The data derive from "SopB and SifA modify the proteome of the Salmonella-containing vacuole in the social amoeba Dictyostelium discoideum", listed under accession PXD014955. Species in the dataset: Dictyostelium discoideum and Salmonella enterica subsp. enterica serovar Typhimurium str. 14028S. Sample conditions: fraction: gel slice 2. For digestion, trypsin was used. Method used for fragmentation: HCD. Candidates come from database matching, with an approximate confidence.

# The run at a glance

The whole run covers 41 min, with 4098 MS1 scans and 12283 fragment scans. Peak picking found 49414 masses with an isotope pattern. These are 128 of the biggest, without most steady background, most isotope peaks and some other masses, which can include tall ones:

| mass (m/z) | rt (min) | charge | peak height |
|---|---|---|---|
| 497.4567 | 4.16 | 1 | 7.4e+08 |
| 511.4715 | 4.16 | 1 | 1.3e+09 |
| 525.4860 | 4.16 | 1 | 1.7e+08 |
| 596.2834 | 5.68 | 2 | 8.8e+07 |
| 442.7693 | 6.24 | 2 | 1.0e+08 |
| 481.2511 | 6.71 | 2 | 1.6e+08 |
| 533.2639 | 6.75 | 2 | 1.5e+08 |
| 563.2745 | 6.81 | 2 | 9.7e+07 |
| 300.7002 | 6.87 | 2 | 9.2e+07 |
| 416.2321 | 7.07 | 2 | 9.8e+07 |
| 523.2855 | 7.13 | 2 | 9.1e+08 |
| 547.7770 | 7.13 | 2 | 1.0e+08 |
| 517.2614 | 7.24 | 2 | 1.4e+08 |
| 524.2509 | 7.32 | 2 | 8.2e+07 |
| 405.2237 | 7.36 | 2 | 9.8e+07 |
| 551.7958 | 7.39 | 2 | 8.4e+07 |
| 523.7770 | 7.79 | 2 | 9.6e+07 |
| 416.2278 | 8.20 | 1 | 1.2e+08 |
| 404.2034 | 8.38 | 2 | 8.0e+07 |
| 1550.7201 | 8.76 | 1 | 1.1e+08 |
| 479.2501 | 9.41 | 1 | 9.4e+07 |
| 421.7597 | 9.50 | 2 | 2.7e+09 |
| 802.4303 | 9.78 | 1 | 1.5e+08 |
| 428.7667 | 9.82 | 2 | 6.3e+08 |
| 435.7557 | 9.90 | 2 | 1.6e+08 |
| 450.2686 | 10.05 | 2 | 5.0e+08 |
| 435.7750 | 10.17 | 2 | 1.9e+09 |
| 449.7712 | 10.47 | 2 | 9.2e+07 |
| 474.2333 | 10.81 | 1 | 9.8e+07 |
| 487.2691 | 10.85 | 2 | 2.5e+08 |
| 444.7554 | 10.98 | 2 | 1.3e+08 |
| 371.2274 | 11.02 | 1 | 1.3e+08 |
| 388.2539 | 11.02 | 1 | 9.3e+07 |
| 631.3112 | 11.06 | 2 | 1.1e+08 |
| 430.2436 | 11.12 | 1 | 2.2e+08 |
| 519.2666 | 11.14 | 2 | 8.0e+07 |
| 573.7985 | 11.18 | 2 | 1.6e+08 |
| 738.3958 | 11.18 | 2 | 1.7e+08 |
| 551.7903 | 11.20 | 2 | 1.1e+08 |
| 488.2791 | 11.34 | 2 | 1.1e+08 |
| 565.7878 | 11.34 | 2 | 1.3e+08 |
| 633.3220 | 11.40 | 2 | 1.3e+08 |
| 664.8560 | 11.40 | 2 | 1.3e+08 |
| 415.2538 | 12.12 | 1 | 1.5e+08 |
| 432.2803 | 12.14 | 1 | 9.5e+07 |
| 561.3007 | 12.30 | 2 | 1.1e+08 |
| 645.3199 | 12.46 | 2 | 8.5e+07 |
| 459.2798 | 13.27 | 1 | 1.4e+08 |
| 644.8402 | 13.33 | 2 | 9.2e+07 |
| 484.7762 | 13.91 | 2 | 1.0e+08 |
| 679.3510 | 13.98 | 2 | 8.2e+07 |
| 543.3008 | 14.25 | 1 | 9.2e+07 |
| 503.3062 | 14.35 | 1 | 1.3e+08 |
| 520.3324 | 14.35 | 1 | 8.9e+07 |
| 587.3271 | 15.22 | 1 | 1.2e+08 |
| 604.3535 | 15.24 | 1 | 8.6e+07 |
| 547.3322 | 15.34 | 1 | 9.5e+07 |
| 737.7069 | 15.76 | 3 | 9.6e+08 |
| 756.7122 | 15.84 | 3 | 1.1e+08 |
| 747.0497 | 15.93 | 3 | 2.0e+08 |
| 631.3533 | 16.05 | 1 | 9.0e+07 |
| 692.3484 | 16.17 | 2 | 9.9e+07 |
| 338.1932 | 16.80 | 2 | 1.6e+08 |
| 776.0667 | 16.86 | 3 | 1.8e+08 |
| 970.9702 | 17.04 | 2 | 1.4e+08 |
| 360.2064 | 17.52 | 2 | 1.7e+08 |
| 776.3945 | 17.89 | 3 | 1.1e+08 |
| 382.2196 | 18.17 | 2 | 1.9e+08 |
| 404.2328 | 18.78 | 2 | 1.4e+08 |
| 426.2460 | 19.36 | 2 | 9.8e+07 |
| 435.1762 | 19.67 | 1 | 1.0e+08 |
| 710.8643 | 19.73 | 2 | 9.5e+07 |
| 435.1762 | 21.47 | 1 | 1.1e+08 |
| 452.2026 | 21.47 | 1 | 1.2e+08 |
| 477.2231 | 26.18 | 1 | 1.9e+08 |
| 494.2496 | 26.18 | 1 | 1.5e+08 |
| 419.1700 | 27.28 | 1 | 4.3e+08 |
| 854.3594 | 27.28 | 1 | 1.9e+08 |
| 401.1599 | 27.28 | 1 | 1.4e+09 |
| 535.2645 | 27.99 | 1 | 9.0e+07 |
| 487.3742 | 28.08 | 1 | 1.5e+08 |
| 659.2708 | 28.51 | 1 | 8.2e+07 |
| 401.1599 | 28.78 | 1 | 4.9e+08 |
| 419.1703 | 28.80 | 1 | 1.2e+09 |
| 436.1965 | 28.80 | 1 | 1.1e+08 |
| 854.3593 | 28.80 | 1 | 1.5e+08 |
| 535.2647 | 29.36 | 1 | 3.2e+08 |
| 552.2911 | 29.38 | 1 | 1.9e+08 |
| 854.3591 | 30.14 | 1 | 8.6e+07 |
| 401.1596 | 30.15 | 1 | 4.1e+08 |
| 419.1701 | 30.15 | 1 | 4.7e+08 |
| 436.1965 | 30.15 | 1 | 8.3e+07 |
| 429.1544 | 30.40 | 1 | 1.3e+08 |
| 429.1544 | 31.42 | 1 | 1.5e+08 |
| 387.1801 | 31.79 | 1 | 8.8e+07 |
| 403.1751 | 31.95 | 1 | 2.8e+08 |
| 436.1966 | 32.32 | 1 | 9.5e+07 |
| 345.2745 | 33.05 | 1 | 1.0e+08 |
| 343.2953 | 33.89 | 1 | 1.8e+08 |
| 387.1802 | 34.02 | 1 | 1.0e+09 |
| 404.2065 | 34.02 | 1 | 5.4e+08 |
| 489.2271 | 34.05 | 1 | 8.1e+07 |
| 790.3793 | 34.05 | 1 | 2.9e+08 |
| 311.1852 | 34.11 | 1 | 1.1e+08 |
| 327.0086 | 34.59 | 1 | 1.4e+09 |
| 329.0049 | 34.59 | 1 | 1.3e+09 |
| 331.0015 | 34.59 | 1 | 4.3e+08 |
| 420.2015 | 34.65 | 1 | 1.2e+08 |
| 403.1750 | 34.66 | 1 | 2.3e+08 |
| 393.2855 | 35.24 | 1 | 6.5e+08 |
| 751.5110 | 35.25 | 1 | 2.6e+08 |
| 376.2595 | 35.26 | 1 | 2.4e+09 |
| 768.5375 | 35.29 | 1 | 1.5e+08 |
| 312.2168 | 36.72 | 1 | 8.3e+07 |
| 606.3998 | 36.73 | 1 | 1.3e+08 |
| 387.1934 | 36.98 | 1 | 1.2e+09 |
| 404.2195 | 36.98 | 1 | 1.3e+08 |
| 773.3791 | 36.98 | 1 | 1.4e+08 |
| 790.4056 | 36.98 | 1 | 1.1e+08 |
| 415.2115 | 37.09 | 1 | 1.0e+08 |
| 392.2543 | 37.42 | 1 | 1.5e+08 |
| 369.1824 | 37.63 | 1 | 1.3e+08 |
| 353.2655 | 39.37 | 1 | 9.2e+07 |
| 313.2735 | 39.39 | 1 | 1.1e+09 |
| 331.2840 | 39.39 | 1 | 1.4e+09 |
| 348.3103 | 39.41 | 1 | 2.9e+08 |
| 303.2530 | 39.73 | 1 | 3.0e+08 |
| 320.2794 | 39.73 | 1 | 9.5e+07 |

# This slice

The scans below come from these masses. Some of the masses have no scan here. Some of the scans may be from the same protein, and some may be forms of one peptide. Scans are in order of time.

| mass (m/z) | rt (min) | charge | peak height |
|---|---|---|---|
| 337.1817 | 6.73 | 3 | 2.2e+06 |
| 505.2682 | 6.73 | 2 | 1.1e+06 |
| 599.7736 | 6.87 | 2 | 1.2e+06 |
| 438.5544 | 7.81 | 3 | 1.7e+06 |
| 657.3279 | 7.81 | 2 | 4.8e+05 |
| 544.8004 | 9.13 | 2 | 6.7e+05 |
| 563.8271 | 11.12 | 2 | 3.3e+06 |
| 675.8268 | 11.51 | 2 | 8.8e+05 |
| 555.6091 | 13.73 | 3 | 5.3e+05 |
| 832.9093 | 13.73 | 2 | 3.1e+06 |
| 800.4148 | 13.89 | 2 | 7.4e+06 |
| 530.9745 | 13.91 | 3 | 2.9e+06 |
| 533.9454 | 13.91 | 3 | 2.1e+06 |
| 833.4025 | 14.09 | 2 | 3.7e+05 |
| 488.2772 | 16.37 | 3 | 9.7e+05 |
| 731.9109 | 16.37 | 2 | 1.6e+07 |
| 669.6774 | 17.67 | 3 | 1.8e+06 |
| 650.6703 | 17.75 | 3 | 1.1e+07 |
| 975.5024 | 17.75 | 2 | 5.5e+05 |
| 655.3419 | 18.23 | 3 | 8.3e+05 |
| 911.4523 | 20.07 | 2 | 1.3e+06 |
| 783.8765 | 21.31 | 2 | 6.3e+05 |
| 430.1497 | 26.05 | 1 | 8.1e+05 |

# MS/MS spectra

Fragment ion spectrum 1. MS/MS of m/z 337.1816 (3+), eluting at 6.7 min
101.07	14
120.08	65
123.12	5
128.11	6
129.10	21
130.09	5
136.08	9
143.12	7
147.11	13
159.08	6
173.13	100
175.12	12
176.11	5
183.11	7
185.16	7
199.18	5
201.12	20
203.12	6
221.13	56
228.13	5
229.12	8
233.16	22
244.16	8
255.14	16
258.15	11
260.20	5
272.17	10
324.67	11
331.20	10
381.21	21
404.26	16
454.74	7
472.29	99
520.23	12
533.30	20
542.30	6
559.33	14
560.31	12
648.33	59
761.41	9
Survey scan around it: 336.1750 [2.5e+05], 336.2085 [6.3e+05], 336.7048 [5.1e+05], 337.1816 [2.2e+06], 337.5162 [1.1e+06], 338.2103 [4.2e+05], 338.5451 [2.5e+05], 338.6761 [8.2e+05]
Best match: TFLDETRK
How sure: 99%
Marked peaks:
  120.08 immonium F
  129.10 y_1-H2O
  130.09 y_1-NH3
  147.11 y_1
  221.13 a_2
  258.15 y_4-H2O^2
  324.67 y_5^2
  381.21 y_6^2
  404.26 y_3
  454.74 y_7^2
  533.30 y_4
  648.33 y_5
  761.41 y_6

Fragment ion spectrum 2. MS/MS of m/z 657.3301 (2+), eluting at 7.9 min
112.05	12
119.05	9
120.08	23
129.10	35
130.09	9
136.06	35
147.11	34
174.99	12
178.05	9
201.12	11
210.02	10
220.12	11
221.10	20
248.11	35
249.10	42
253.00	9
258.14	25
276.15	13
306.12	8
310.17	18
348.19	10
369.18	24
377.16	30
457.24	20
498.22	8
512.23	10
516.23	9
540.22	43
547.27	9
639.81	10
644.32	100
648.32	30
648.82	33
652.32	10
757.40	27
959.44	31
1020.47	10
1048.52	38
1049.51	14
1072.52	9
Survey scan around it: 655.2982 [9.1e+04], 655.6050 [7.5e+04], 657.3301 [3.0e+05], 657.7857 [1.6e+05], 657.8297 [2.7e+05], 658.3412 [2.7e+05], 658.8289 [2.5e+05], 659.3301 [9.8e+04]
Best match: QHGAYLPGVDEK
How sure: 99%
Marked peaks:
  129.10 y_1-H2O
  130.09 y_1-NH3
  147.11 y_1
  248.11 b_2-H2O
  249.10 b_2-NH3
  258.14 y_2-H2O
  276.15 y_2
  306.12 b_3-NH3
  348.19 int AYL
  369.18 int PGVD
  377.16 b_4-NH3
  540.22 b_5-NH3
  547.27 y_5
  644.32 y_6
  648.32 parent-H2O^2
  648.82 parent-NH3^2
  652.32 b_6-H2O
  757.40 y_7
  1020.47 b_10-H2O
  1048.52 y_10

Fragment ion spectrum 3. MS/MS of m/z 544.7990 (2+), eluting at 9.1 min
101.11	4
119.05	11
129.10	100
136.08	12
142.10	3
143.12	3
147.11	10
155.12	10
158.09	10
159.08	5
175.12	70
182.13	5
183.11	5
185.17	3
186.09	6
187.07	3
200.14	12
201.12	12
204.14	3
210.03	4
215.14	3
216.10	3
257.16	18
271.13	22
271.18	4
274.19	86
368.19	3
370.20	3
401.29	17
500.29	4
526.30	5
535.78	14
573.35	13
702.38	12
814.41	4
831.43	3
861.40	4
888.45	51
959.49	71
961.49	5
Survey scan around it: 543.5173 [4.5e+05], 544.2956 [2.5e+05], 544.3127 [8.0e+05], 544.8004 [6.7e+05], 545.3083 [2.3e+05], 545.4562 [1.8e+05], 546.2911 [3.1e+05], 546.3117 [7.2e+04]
Best match: KAGEEWLVR isolated at M+1
How sure: 99%
Marked peaks:
  101.11 a_1
  158.09 y_1-NH3
  159.08 int GE-CO
  175.12 y_1
  182.13 b_2-H2O
  183.11 b_2-NH3
  187.07 int GE
  200.14 b_2
  257.16 b_3
  274.19 y_2
  368.19 b_4-H2O
  535.78 parent-NH3^2
  573.35 y_4
  814.41 b_7
  831.43 y_6
  888.45 y_7
  959.49 y_8

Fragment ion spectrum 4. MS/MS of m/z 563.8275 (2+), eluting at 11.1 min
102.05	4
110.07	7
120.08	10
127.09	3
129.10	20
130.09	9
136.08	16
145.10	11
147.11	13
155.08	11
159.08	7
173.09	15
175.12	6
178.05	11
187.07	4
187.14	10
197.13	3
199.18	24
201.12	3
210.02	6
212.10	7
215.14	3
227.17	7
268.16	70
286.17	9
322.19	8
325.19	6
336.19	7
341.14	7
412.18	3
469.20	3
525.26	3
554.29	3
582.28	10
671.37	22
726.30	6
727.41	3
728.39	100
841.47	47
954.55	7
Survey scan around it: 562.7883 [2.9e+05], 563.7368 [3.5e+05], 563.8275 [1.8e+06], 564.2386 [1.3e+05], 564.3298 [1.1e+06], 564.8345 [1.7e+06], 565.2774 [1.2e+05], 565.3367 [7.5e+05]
Best match: ATIIGPNQ(deam)ALK
How sure: 60%
Other possibilities: ATIIGPN(deam)QALK 35%
Marked peaks (top candidate):
  129.10 y_1-H2O
  130.09 y_1-NH3
  145.10 a_2
  147.11 y_1
  155.08 b_2-H2O
  173.09 b_2
  187.14 int TI-CO
  197.13 int TI-H2O
  199.18 int II-CO
  212.10 int PN
  215.14 int TI
  227.17 int II
  268.16 b_3-H2O
  286.17 b_3
  336.19 y_6^2
  341.14 int PNQ(deam)
  412.18 int PNQ(deam)A
  525.26 int PNQ(deam)AL
  671.37 y_6
  728.39 y_7
  841.47 y_8
  954.55 y_9

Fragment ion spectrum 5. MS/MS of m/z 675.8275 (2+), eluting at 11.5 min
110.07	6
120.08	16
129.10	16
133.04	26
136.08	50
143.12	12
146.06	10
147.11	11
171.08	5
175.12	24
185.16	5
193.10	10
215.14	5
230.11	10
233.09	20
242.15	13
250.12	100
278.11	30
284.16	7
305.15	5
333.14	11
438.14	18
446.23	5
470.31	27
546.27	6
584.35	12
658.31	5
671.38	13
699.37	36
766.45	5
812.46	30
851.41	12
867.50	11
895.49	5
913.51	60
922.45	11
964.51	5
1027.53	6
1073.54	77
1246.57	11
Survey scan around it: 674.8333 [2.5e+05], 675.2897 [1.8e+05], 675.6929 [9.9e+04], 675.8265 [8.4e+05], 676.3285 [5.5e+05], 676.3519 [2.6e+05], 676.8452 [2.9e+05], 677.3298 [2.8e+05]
Best match: NYC(cam)TIS(fo)NPVVR
How sure: 90%
Marked peaks:
  133.04 immonium C(cam)
  136.08 immonium Y
  175.12 y_1
  215.14 int TI
  250.12 a_2
  278.11 b_2
  438.14 b_3
  470.31 y_4
  584.35 y_5
  699.37 y_6
  812.46 y_7
  895.49 y_8-H2O
  913.51 y_8
  1073.54 y_9

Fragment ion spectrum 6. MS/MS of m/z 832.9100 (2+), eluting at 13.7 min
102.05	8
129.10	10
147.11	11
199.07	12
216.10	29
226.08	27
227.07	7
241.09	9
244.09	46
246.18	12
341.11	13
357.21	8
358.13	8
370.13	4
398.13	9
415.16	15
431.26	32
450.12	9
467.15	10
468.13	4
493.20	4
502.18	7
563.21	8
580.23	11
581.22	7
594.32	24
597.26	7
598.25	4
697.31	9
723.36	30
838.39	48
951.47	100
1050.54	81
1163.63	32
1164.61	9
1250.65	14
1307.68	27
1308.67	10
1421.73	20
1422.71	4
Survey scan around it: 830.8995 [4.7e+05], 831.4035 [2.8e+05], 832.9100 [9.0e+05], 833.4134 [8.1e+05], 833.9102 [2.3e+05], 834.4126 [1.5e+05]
Best match: NENGSLVLDEYGQVK
How sure: 99%
Marked peaks:
  102.05 immonium E
  129.10 y_1-H2O
  147.11 y_1
  216.10 a_2
  226.08 b_2-H2O
  227.07 b_2-NH3
  244.09 b_2
  246.18 y_2
  341.11 b_3-NH3
  357.21 y_3-NH3
  358.13 b_3
  398.13 b_4-NH3
  415.16 b_4
  431.26 y_4
  502.18 b_5
  594.32 y_5
  597.26 b_6-H2O
  598.25 b_6-NH3
  697.31 b_7-NH3
  723.36 y_6
  838.39 y_7
  951.47 y_8
  1050.54 y_9
  1163.63 y_10
  1250.65 y_11
  1307.68 y_12
  1421.73 y_13

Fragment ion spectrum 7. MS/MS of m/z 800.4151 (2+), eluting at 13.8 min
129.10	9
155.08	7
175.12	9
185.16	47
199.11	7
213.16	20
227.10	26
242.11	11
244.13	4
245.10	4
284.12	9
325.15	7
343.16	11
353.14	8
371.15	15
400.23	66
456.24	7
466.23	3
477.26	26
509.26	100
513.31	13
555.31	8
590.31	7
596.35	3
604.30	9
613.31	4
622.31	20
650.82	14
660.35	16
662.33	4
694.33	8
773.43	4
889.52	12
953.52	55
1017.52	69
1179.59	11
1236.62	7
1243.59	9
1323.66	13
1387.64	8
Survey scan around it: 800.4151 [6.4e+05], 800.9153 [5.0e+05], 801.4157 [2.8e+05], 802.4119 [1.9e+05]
Best match: LVSGPEPM(ox)IM(ox)IPQR
How sure: 99%
Marked peaks:
  155.08 int GP
  175.12 y_1
  185.16 a_2
  199.11 int PE-CO
  213.16 b_2
  227.10 int PE
  242.11 int SGP
  244.13 int VSG
  245.10 int PM(ox)
  284.12 int GPE
  371.15 int SGPE
  400.23 y_3
  477.26 y_8-CH4SO^2
  509.26 y_8^2
  513.31 y_4
  590.31 y_10-CH4SO^2
  596.35 y_5-CH4SO
  613.31 y_10-H2O^2
  622.31 y_10^2
  650.82 y_11^2
  660.35 y_5
  694.33 y_12^2
  773.43 y_6
  953.52 y_8-CH4SO
  1017.52 y_8

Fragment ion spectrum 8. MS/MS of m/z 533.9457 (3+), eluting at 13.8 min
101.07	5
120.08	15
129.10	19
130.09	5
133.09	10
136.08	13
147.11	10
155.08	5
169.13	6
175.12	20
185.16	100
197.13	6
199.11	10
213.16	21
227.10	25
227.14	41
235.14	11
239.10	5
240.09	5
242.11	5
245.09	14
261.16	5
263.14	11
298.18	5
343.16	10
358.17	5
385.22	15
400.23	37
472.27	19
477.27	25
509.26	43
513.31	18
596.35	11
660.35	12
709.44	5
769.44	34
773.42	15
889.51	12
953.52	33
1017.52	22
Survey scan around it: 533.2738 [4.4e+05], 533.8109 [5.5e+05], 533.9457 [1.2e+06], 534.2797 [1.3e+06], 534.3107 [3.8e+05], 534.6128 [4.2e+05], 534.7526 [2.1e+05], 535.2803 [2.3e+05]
Same neutral mass as scan 7, at another charge and at about the same time. The peaks in common include that scan's b_2, y_1, y_3, y_4, y_5, y_6, y_8 and y_8^2.
Best match: LVSGPEPM(ox)IM(ox)IPQR
How sure: 99%
Marked peaks:
  101.07 immonium Q
  155.08 int GP
  175.12 y_1
  185.16 a_2
  199.11 int PE-CO
  213.16 b_2
  227.10 int PE
  242.11 int SGP
  245.09 int PM(ox)
  400.23 y_3
  509.26 y_8^2
  513.31 y_4
  596.35 y_5-CH4SO
  660.35 y_5
  773.42 y_6
  953.52 y_8-CH4SO
  1017.52 y_8

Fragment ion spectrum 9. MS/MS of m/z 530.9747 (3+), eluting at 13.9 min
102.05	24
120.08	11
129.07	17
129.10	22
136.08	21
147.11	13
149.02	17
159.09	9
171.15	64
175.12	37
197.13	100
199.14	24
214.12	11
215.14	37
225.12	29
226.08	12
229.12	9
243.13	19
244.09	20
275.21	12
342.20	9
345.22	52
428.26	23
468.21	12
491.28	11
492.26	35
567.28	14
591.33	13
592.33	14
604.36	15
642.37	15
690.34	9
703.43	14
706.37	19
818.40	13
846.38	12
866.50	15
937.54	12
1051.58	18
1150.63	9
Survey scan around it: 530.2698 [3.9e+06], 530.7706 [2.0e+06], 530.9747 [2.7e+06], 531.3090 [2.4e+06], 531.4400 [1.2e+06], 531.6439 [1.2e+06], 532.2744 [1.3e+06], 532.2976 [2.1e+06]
Best match: VVEIVNAYVLTDKK
How sure: 99%
Marked peaks:
  102.05 immonium E
  129.10 y_1-H2O
  136.08 immonium Y
  147.11 y_1
  171.15 a_2
  199.14 b_2
  275.21 y_2
  342.20 int VEI
  491.28 y_4
  604.36 y_5
  703.43 y_6
  866.50 y_7
  937.54 y_8
  1051.58 y_9

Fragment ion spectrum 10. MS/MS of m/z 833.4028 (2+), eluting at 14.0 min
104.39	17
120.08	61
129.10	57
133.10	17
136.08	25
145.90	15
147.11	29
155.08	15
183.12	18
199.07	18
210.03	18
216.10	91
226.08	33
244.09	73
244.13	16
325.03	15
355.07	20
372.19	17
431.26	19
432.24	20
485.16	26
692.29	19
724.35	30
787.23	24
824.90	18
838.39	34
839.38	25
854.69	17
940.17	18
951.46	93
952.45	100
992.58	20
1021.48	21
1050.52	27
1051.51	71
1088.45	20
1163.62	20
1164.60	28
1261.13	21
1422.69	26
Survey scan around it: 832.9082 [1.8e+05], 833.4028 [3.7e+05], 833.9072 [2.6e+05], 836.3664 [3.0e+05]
Compared with scan 6, the neutral mass is about 0.99 Da heavier. Recurring here: scan 6's b_2 and y_1. Moved by the same mass: scan 6's y_4 to 432.24, y_6 to 724.35, y_7 to 839.38, y_8 to 952.45, y_9 to 1051.51.
Best match: NENGSLVLDEYGQ(deam)VK
How sure: 90%
Marked peaks:
  129.10 y_1-H2O
  136.08 immonium Y
  147.11 y_1
  216.10 a_2
  226.08 b_2-H2O
  244.09 b_2
  372.19 int NGSL
  432.24 y_4
  485.16 b_5-NH3
  724.35 y_6
  824.90 parent-NH3^2
  839.38 y_7
  952.45 y_8
  1051.51 y_9
  1164.60 y_10
  1422.69 y_13

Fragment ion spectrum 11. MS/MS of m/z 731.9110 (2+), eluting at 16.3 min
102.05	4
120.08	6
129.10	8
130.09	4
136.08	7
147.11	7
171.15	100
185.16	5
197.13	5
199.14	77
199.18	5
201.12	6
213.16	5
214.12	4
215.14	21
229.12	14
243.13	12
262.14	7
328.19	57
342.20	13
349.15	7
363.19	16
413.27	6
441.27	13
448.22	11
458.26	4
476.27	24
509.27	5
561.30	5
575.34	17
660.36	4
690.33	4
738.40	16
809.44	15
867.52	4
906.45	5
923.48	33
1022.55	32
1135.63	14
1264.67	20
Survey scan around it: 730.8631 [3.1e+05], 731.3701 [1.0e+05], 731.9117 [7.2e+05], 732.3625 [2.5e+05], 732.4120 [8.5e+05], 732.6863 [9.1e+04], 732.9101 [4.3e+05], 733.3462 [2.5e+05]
Against scan 9, this peptide measures about 128.09 Da lighter. The peaks in common include that scan's b_2 and y_1. Shifted by that mass: scan 9's y_4 to 363.19 (y_3 here), y_5 to 476.27 (y_4 here), y_6 to 575.34 (y_5 here), y_7 to 738.40 (y_6 here), y_8 to 809.44 (y_7 here).
Best match: VVEIVNAYVLTDK
How sure: 99%
Marked peaks:
  102.05 immonium E
  129.10 y_1-H2O
  130.09 y_1-NH3
  136.08 immonium Y
  147.11 y_1
  171.15 a_2
  185.16 int IV-CO
  197.13 int LT-H2O
  199.14 b_2
  201.12 int VE-CO
  213.16 int IV
  214.12 int VN
  215.14 int LT
  229.12 int VE
  243.13 int EI
  262.14 y_2
  328.19 b_3
  342.20 int VEI
  349.15 int NAY
  363.19 y_3
  413.27 a_4
  441.27 b_4
  448.22 int VNAY
  458.26 y_4-H2O
  476.27 y_4
  575.34 y_5
  738.40 y_6
  809.44 y_7
  906.45 y_8-NH3
  923.48 y_8
  1022.55 y_9
  1135.63 y_10
  1264.67 y_11

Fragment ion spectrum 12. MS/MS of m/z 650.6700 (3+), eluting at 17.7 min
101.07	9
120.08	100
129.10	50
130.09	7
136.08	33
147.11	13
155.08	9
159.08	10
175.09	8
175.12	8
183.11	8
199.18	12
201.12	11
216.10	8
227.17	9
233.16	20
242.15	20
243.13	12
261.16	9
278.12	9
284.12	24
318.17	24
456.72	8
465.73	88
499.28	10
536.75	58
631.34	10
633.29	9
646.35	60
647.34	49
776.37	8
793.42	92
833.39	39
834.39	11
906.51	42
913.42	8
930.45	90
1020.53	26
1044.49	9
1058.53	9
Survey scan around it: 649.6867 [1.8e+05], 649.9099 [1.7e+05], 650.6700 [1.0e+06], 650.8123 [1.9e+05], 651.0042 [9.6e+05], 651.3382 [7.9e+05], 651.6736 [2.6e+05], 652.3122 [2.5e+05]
Best match: KGELAFFLNPGESLEGNK
How sure: 99%
Marked peaks:
  120.08 immonium F
  129.10 y_1-H2O
  130.09 y_1-NH3
  147.11 y_1
  155.08 int PG
  183.11 int SL-H2O
  201.12 int SL
  243.13 int EL
  261.16 y_2
  284.12 int PGE
  318.17 y_3
  456.72 y_9-H2O^2
  465.73 y_9^2
  499.28 b_5
  646.35 b_6
  647.34 y_6
  776.37 y_7
  793.42 b_7
  833.39 y_8
  906.51 b_8
  913.42 y_9-NH3
  930.45 y_9
  1020.53 b_9
  1044.49 y_10

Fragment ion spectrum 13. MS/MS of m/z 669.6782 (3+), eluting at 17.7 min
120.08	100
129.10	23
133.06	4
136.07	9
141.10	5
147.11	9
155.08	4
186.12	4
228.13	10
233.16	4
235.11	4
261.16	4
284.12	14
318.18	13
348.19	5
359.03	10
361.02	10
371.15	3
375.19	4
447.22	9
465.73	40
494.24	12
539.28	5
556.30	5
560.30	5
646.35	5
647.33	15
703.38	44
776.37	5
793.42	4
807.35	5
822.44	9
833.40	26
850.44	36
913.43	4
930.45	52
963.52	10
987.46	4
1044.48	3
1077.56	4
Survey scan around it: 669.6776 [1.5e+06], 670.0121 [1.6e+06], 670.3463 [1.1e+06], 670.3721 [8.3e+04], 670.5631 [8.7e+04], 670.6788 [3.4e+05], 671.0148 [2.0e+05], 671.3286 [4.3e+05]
Best match: KGE(cam)LAFFLNPGESLEGNK
How sure: 35%
Other possibilities: (cam)-KGELAFFLNPGESLEGNK 30%; something else 35%
Marked peaks (top candidate):
  120.08 immonium F
  129.10 y_1-H2O
  147.11 y_1
  155.08 int PG
  186.12 b_2
  228.13 int LN
  261.16 y_2
  284.12 int PGE
  318.18 y_3
  371.15 int PGES
  447.22 y_4
  465.73 y_9^2
  539.28 b_9^2
  556.30 b_5
  560.30 y_5
  647.33 y_6
  703.38 b_6
  776.37 y_7
  822.44 a_7
  833.40 y_8
  850.44 b_7
  913.43 y_9-NH3
  930.45 y_9
  963.52 b_8
  1044.48 y_10
  1077.56 b_9

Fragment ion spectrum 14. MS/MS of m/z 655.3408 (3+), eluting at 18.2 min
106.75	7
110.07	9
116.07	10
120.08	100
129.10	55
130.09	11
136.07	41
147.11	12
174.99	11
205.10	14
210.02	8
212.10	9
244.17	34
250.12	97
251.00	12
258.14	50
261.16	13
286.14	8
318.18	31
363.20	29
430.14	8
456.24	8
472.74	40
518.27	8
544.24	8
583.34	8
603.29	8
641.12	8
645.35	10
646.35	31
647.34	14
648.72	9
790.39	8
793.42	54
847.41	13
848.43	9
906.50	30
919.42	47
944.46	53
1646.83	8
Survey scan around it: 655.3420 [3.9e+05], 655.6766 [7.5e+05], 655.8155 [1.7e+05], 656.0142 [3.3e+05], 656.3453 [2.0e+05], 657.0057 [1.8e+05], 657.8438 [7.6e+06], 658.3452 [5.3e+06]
Relative to scan 12, this peptide measures about 14.01 Da heavier. Shared peaks include scan 12's b_6, b_7, b_8, y_1, y_2, y_3 and y_6. Shifted by that mass, divided by the ion's charge: that scan's y_7 to 790.39, y_8 to 847.41, y_9 to 944.46, y_9^2 to 472.74.
Best match: KGELAFFLNPGE(me)SLEGNK
How sure: 85%
Other possibilities: something else 15%
Marked peaks:
  120.08 immonium F
  129.10 y_1-H2O
  130.09 y_1-NH3
  147.11 y_1
  212.10 int NP
  261.16 y_2
  318.18 y_3
  472.74 y_9^2
  646.35 b_6
  647.34 y_6
  790.39 y_7
  793.42 b_7
  847.41 y_8
  906.50 b_8
  944.46 y_9
  1646.83 b_15

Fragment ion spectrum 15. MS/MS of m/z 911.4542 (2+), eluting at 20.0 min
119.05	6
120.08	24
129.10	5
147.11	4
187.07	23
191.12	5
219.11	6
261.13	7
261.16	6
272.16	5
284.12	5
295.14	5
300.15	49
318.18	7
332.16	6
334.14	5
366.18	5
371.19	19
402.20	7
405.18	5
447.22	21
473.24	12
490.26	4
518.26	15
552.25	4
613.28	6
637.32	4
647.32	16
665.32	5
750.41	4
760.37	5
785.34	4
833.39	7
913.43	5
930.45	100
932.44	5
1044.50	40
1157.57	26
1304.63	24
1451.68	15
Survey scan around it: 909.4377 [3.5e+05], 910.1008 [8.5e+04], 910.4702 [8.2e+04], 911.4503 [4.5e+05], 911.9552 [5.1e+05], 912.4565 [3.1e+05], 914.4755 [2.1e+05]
Compared with scan 12, the neutral mass is about 128.09 Da lighter. The peaks in common include scan 12's y_1, y_2, y_3, y_8, y_9 and y_10. Moved by the same mass: that scan's b_5 to 371.19 (b_4 here), b_6 to 518.26 (b_5 here), b_7 to 665.32 (b_6 here).
Best match: GELAFFLNPGESLEGNK
How sure: 99%
Marked peaks:
  120.08 immonium F
  129.10 y_1-H2O
  147.11 y_1
  187.07 b_2
  191.12 int AF-CO
  219.11 int AF
  261.16 y_2
  272.16 a_3
  284.12 int PGE
  295.14 int FF
  300.15 b_3
  318.18 y_3
  366.18 int AFF
  371.19 b_4
  447.22 y_4
  490.26 a_5
  518.26 b_5
  613.28 int PGESLE
  647.32 y_6
  665.32 b_6
  833.39 y_8
  913.43 y_9-NH3
  930.45 y_9
  1044.50 y_10
  1157.57 y_11
  1304.63 y_12

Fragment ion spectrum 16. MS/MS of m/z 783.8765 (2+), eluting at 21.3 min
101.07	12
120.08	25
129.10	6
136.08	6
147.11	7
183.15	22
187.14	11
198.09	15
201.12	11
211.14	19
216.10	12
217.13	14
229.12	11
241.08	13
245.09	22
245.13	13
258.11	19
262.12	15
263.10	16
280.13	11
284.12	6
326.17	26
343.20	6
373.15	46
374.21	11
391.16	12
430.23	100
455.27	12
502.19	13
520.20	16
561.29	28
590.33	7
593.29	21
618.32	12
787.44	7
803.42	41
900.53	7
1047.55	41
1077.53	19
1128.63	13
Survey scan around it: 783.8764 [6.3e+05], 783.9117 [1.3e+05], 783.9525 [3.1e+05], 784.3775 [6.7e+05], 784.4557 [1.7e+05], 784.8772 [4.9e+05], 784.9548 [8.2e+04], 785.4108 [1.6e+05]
Best match: (fo)-FSQEPFPLYPGEK
How sure: 60%
Other possibilities: FS(fo)QEPFPLYPGEK 25%
Marked peaks (top candidate):
  101.07 immonium Q
  120.08 immonium F
  129.10 y_1-H2O
  136.08 immonium Y
  147.11 y_1
  183.15 int PL-CO
  198.09 int SQ-H2O
  211.14 int PL
  216.10 int SQ
  217.13 int PF-CO
  245.09 b_2-H2O
  245.13 int PF
  258.11 int QE
  263.10 b_2
  284.12 int PGE
  373.15 b_3-H2O
  374.21 int PLY
  391.16 b_3
  430.23 y_4
  455.27 int PFPL
  502.19 b_4-H2O
  520.20 b_4
  593.29 y_5
  618.32 int PFPLY
  803.42 y_7
  1047.55 y_9

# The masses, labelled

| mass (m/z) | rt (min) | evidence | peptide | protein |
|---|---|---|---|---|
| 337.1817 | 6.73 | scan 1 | TFLDETRK | mvpA |
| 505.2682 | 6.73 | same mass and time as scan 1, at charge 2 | TFLDETRK | mvpA |
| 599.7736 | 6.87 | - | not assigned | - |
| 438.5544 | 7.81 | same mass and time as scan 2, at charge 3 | QHGAYLPGVDEK | mvpA |
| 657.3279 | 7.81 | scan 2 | QHGAYLPGVDEK | mvpA |
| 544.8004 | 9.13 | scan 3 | KAGEEWLVR isolated at M+1 | mvpA |
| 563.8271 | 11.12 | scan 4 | ATIIGPNQ(deam)ALK (site uncertain) | mvpA |
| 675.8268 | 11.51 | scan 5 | NYC(cam)TIS(fo)NPVVR | mvpA |
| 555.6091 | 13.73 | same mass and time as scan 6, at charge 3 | NENGSLVLDEYGQVK | mvpA |
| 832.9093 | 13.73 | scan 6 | NENGSLVLDEYGQVK | mvpA |
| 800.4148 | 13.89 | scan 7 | LVSGPEPM(ox)IM(ox)IPQR | mvpA |
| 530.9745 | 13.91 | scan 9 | VVEIVNAYVLTDKK | mvpA |
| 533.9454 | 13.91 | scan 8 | LVSGPEPM(ox)IM(ox)IPQR | mvpA |
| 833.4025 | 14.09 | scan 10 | NENGSLVLDEYGQ(deam)VK | mvpA |
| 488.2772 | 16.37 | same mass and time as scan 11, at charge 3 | VVEIVNAYVLTDK | mvpA |
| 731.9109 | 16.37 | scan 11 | VVEIVNAYVLTDK | mvpA |
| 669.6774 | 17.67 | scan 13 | KGE(cam)LAFFLNPGESLEGNK (only a guess) | mvpA, if the peptide is right |
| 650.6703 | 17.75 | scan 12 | KGELAFFLNPGESLEGNK | mvpA |
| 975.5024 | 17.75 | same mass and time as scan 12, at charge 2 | KGELAFFLNPGESLEGNK | mvpA |
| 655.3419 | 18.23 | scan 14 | KGELAFFLNPGE(me)SLEGNK | mvpA |
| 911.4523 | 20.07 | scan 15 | GELAFFLNPGESLEGNK | mvpA |
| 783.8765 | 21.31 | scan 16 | (fo)-FSQEPFPLYPGEK (site uncertain) | mvpA |
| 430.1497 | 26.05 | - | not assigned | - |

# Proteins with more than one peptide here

- Scans 1, 2, 3, 4, 5, 6, 7, 8, 9, 10, 11, 12, 14, 15 and 16: 12 peptides of Major vault protein alpha (mvpA, P34118). These scans cover residues 43-82, 92-104, 164-174, 190-224, 233-240 and 303-320 of its 843 residues. Scan 13 may belong here too.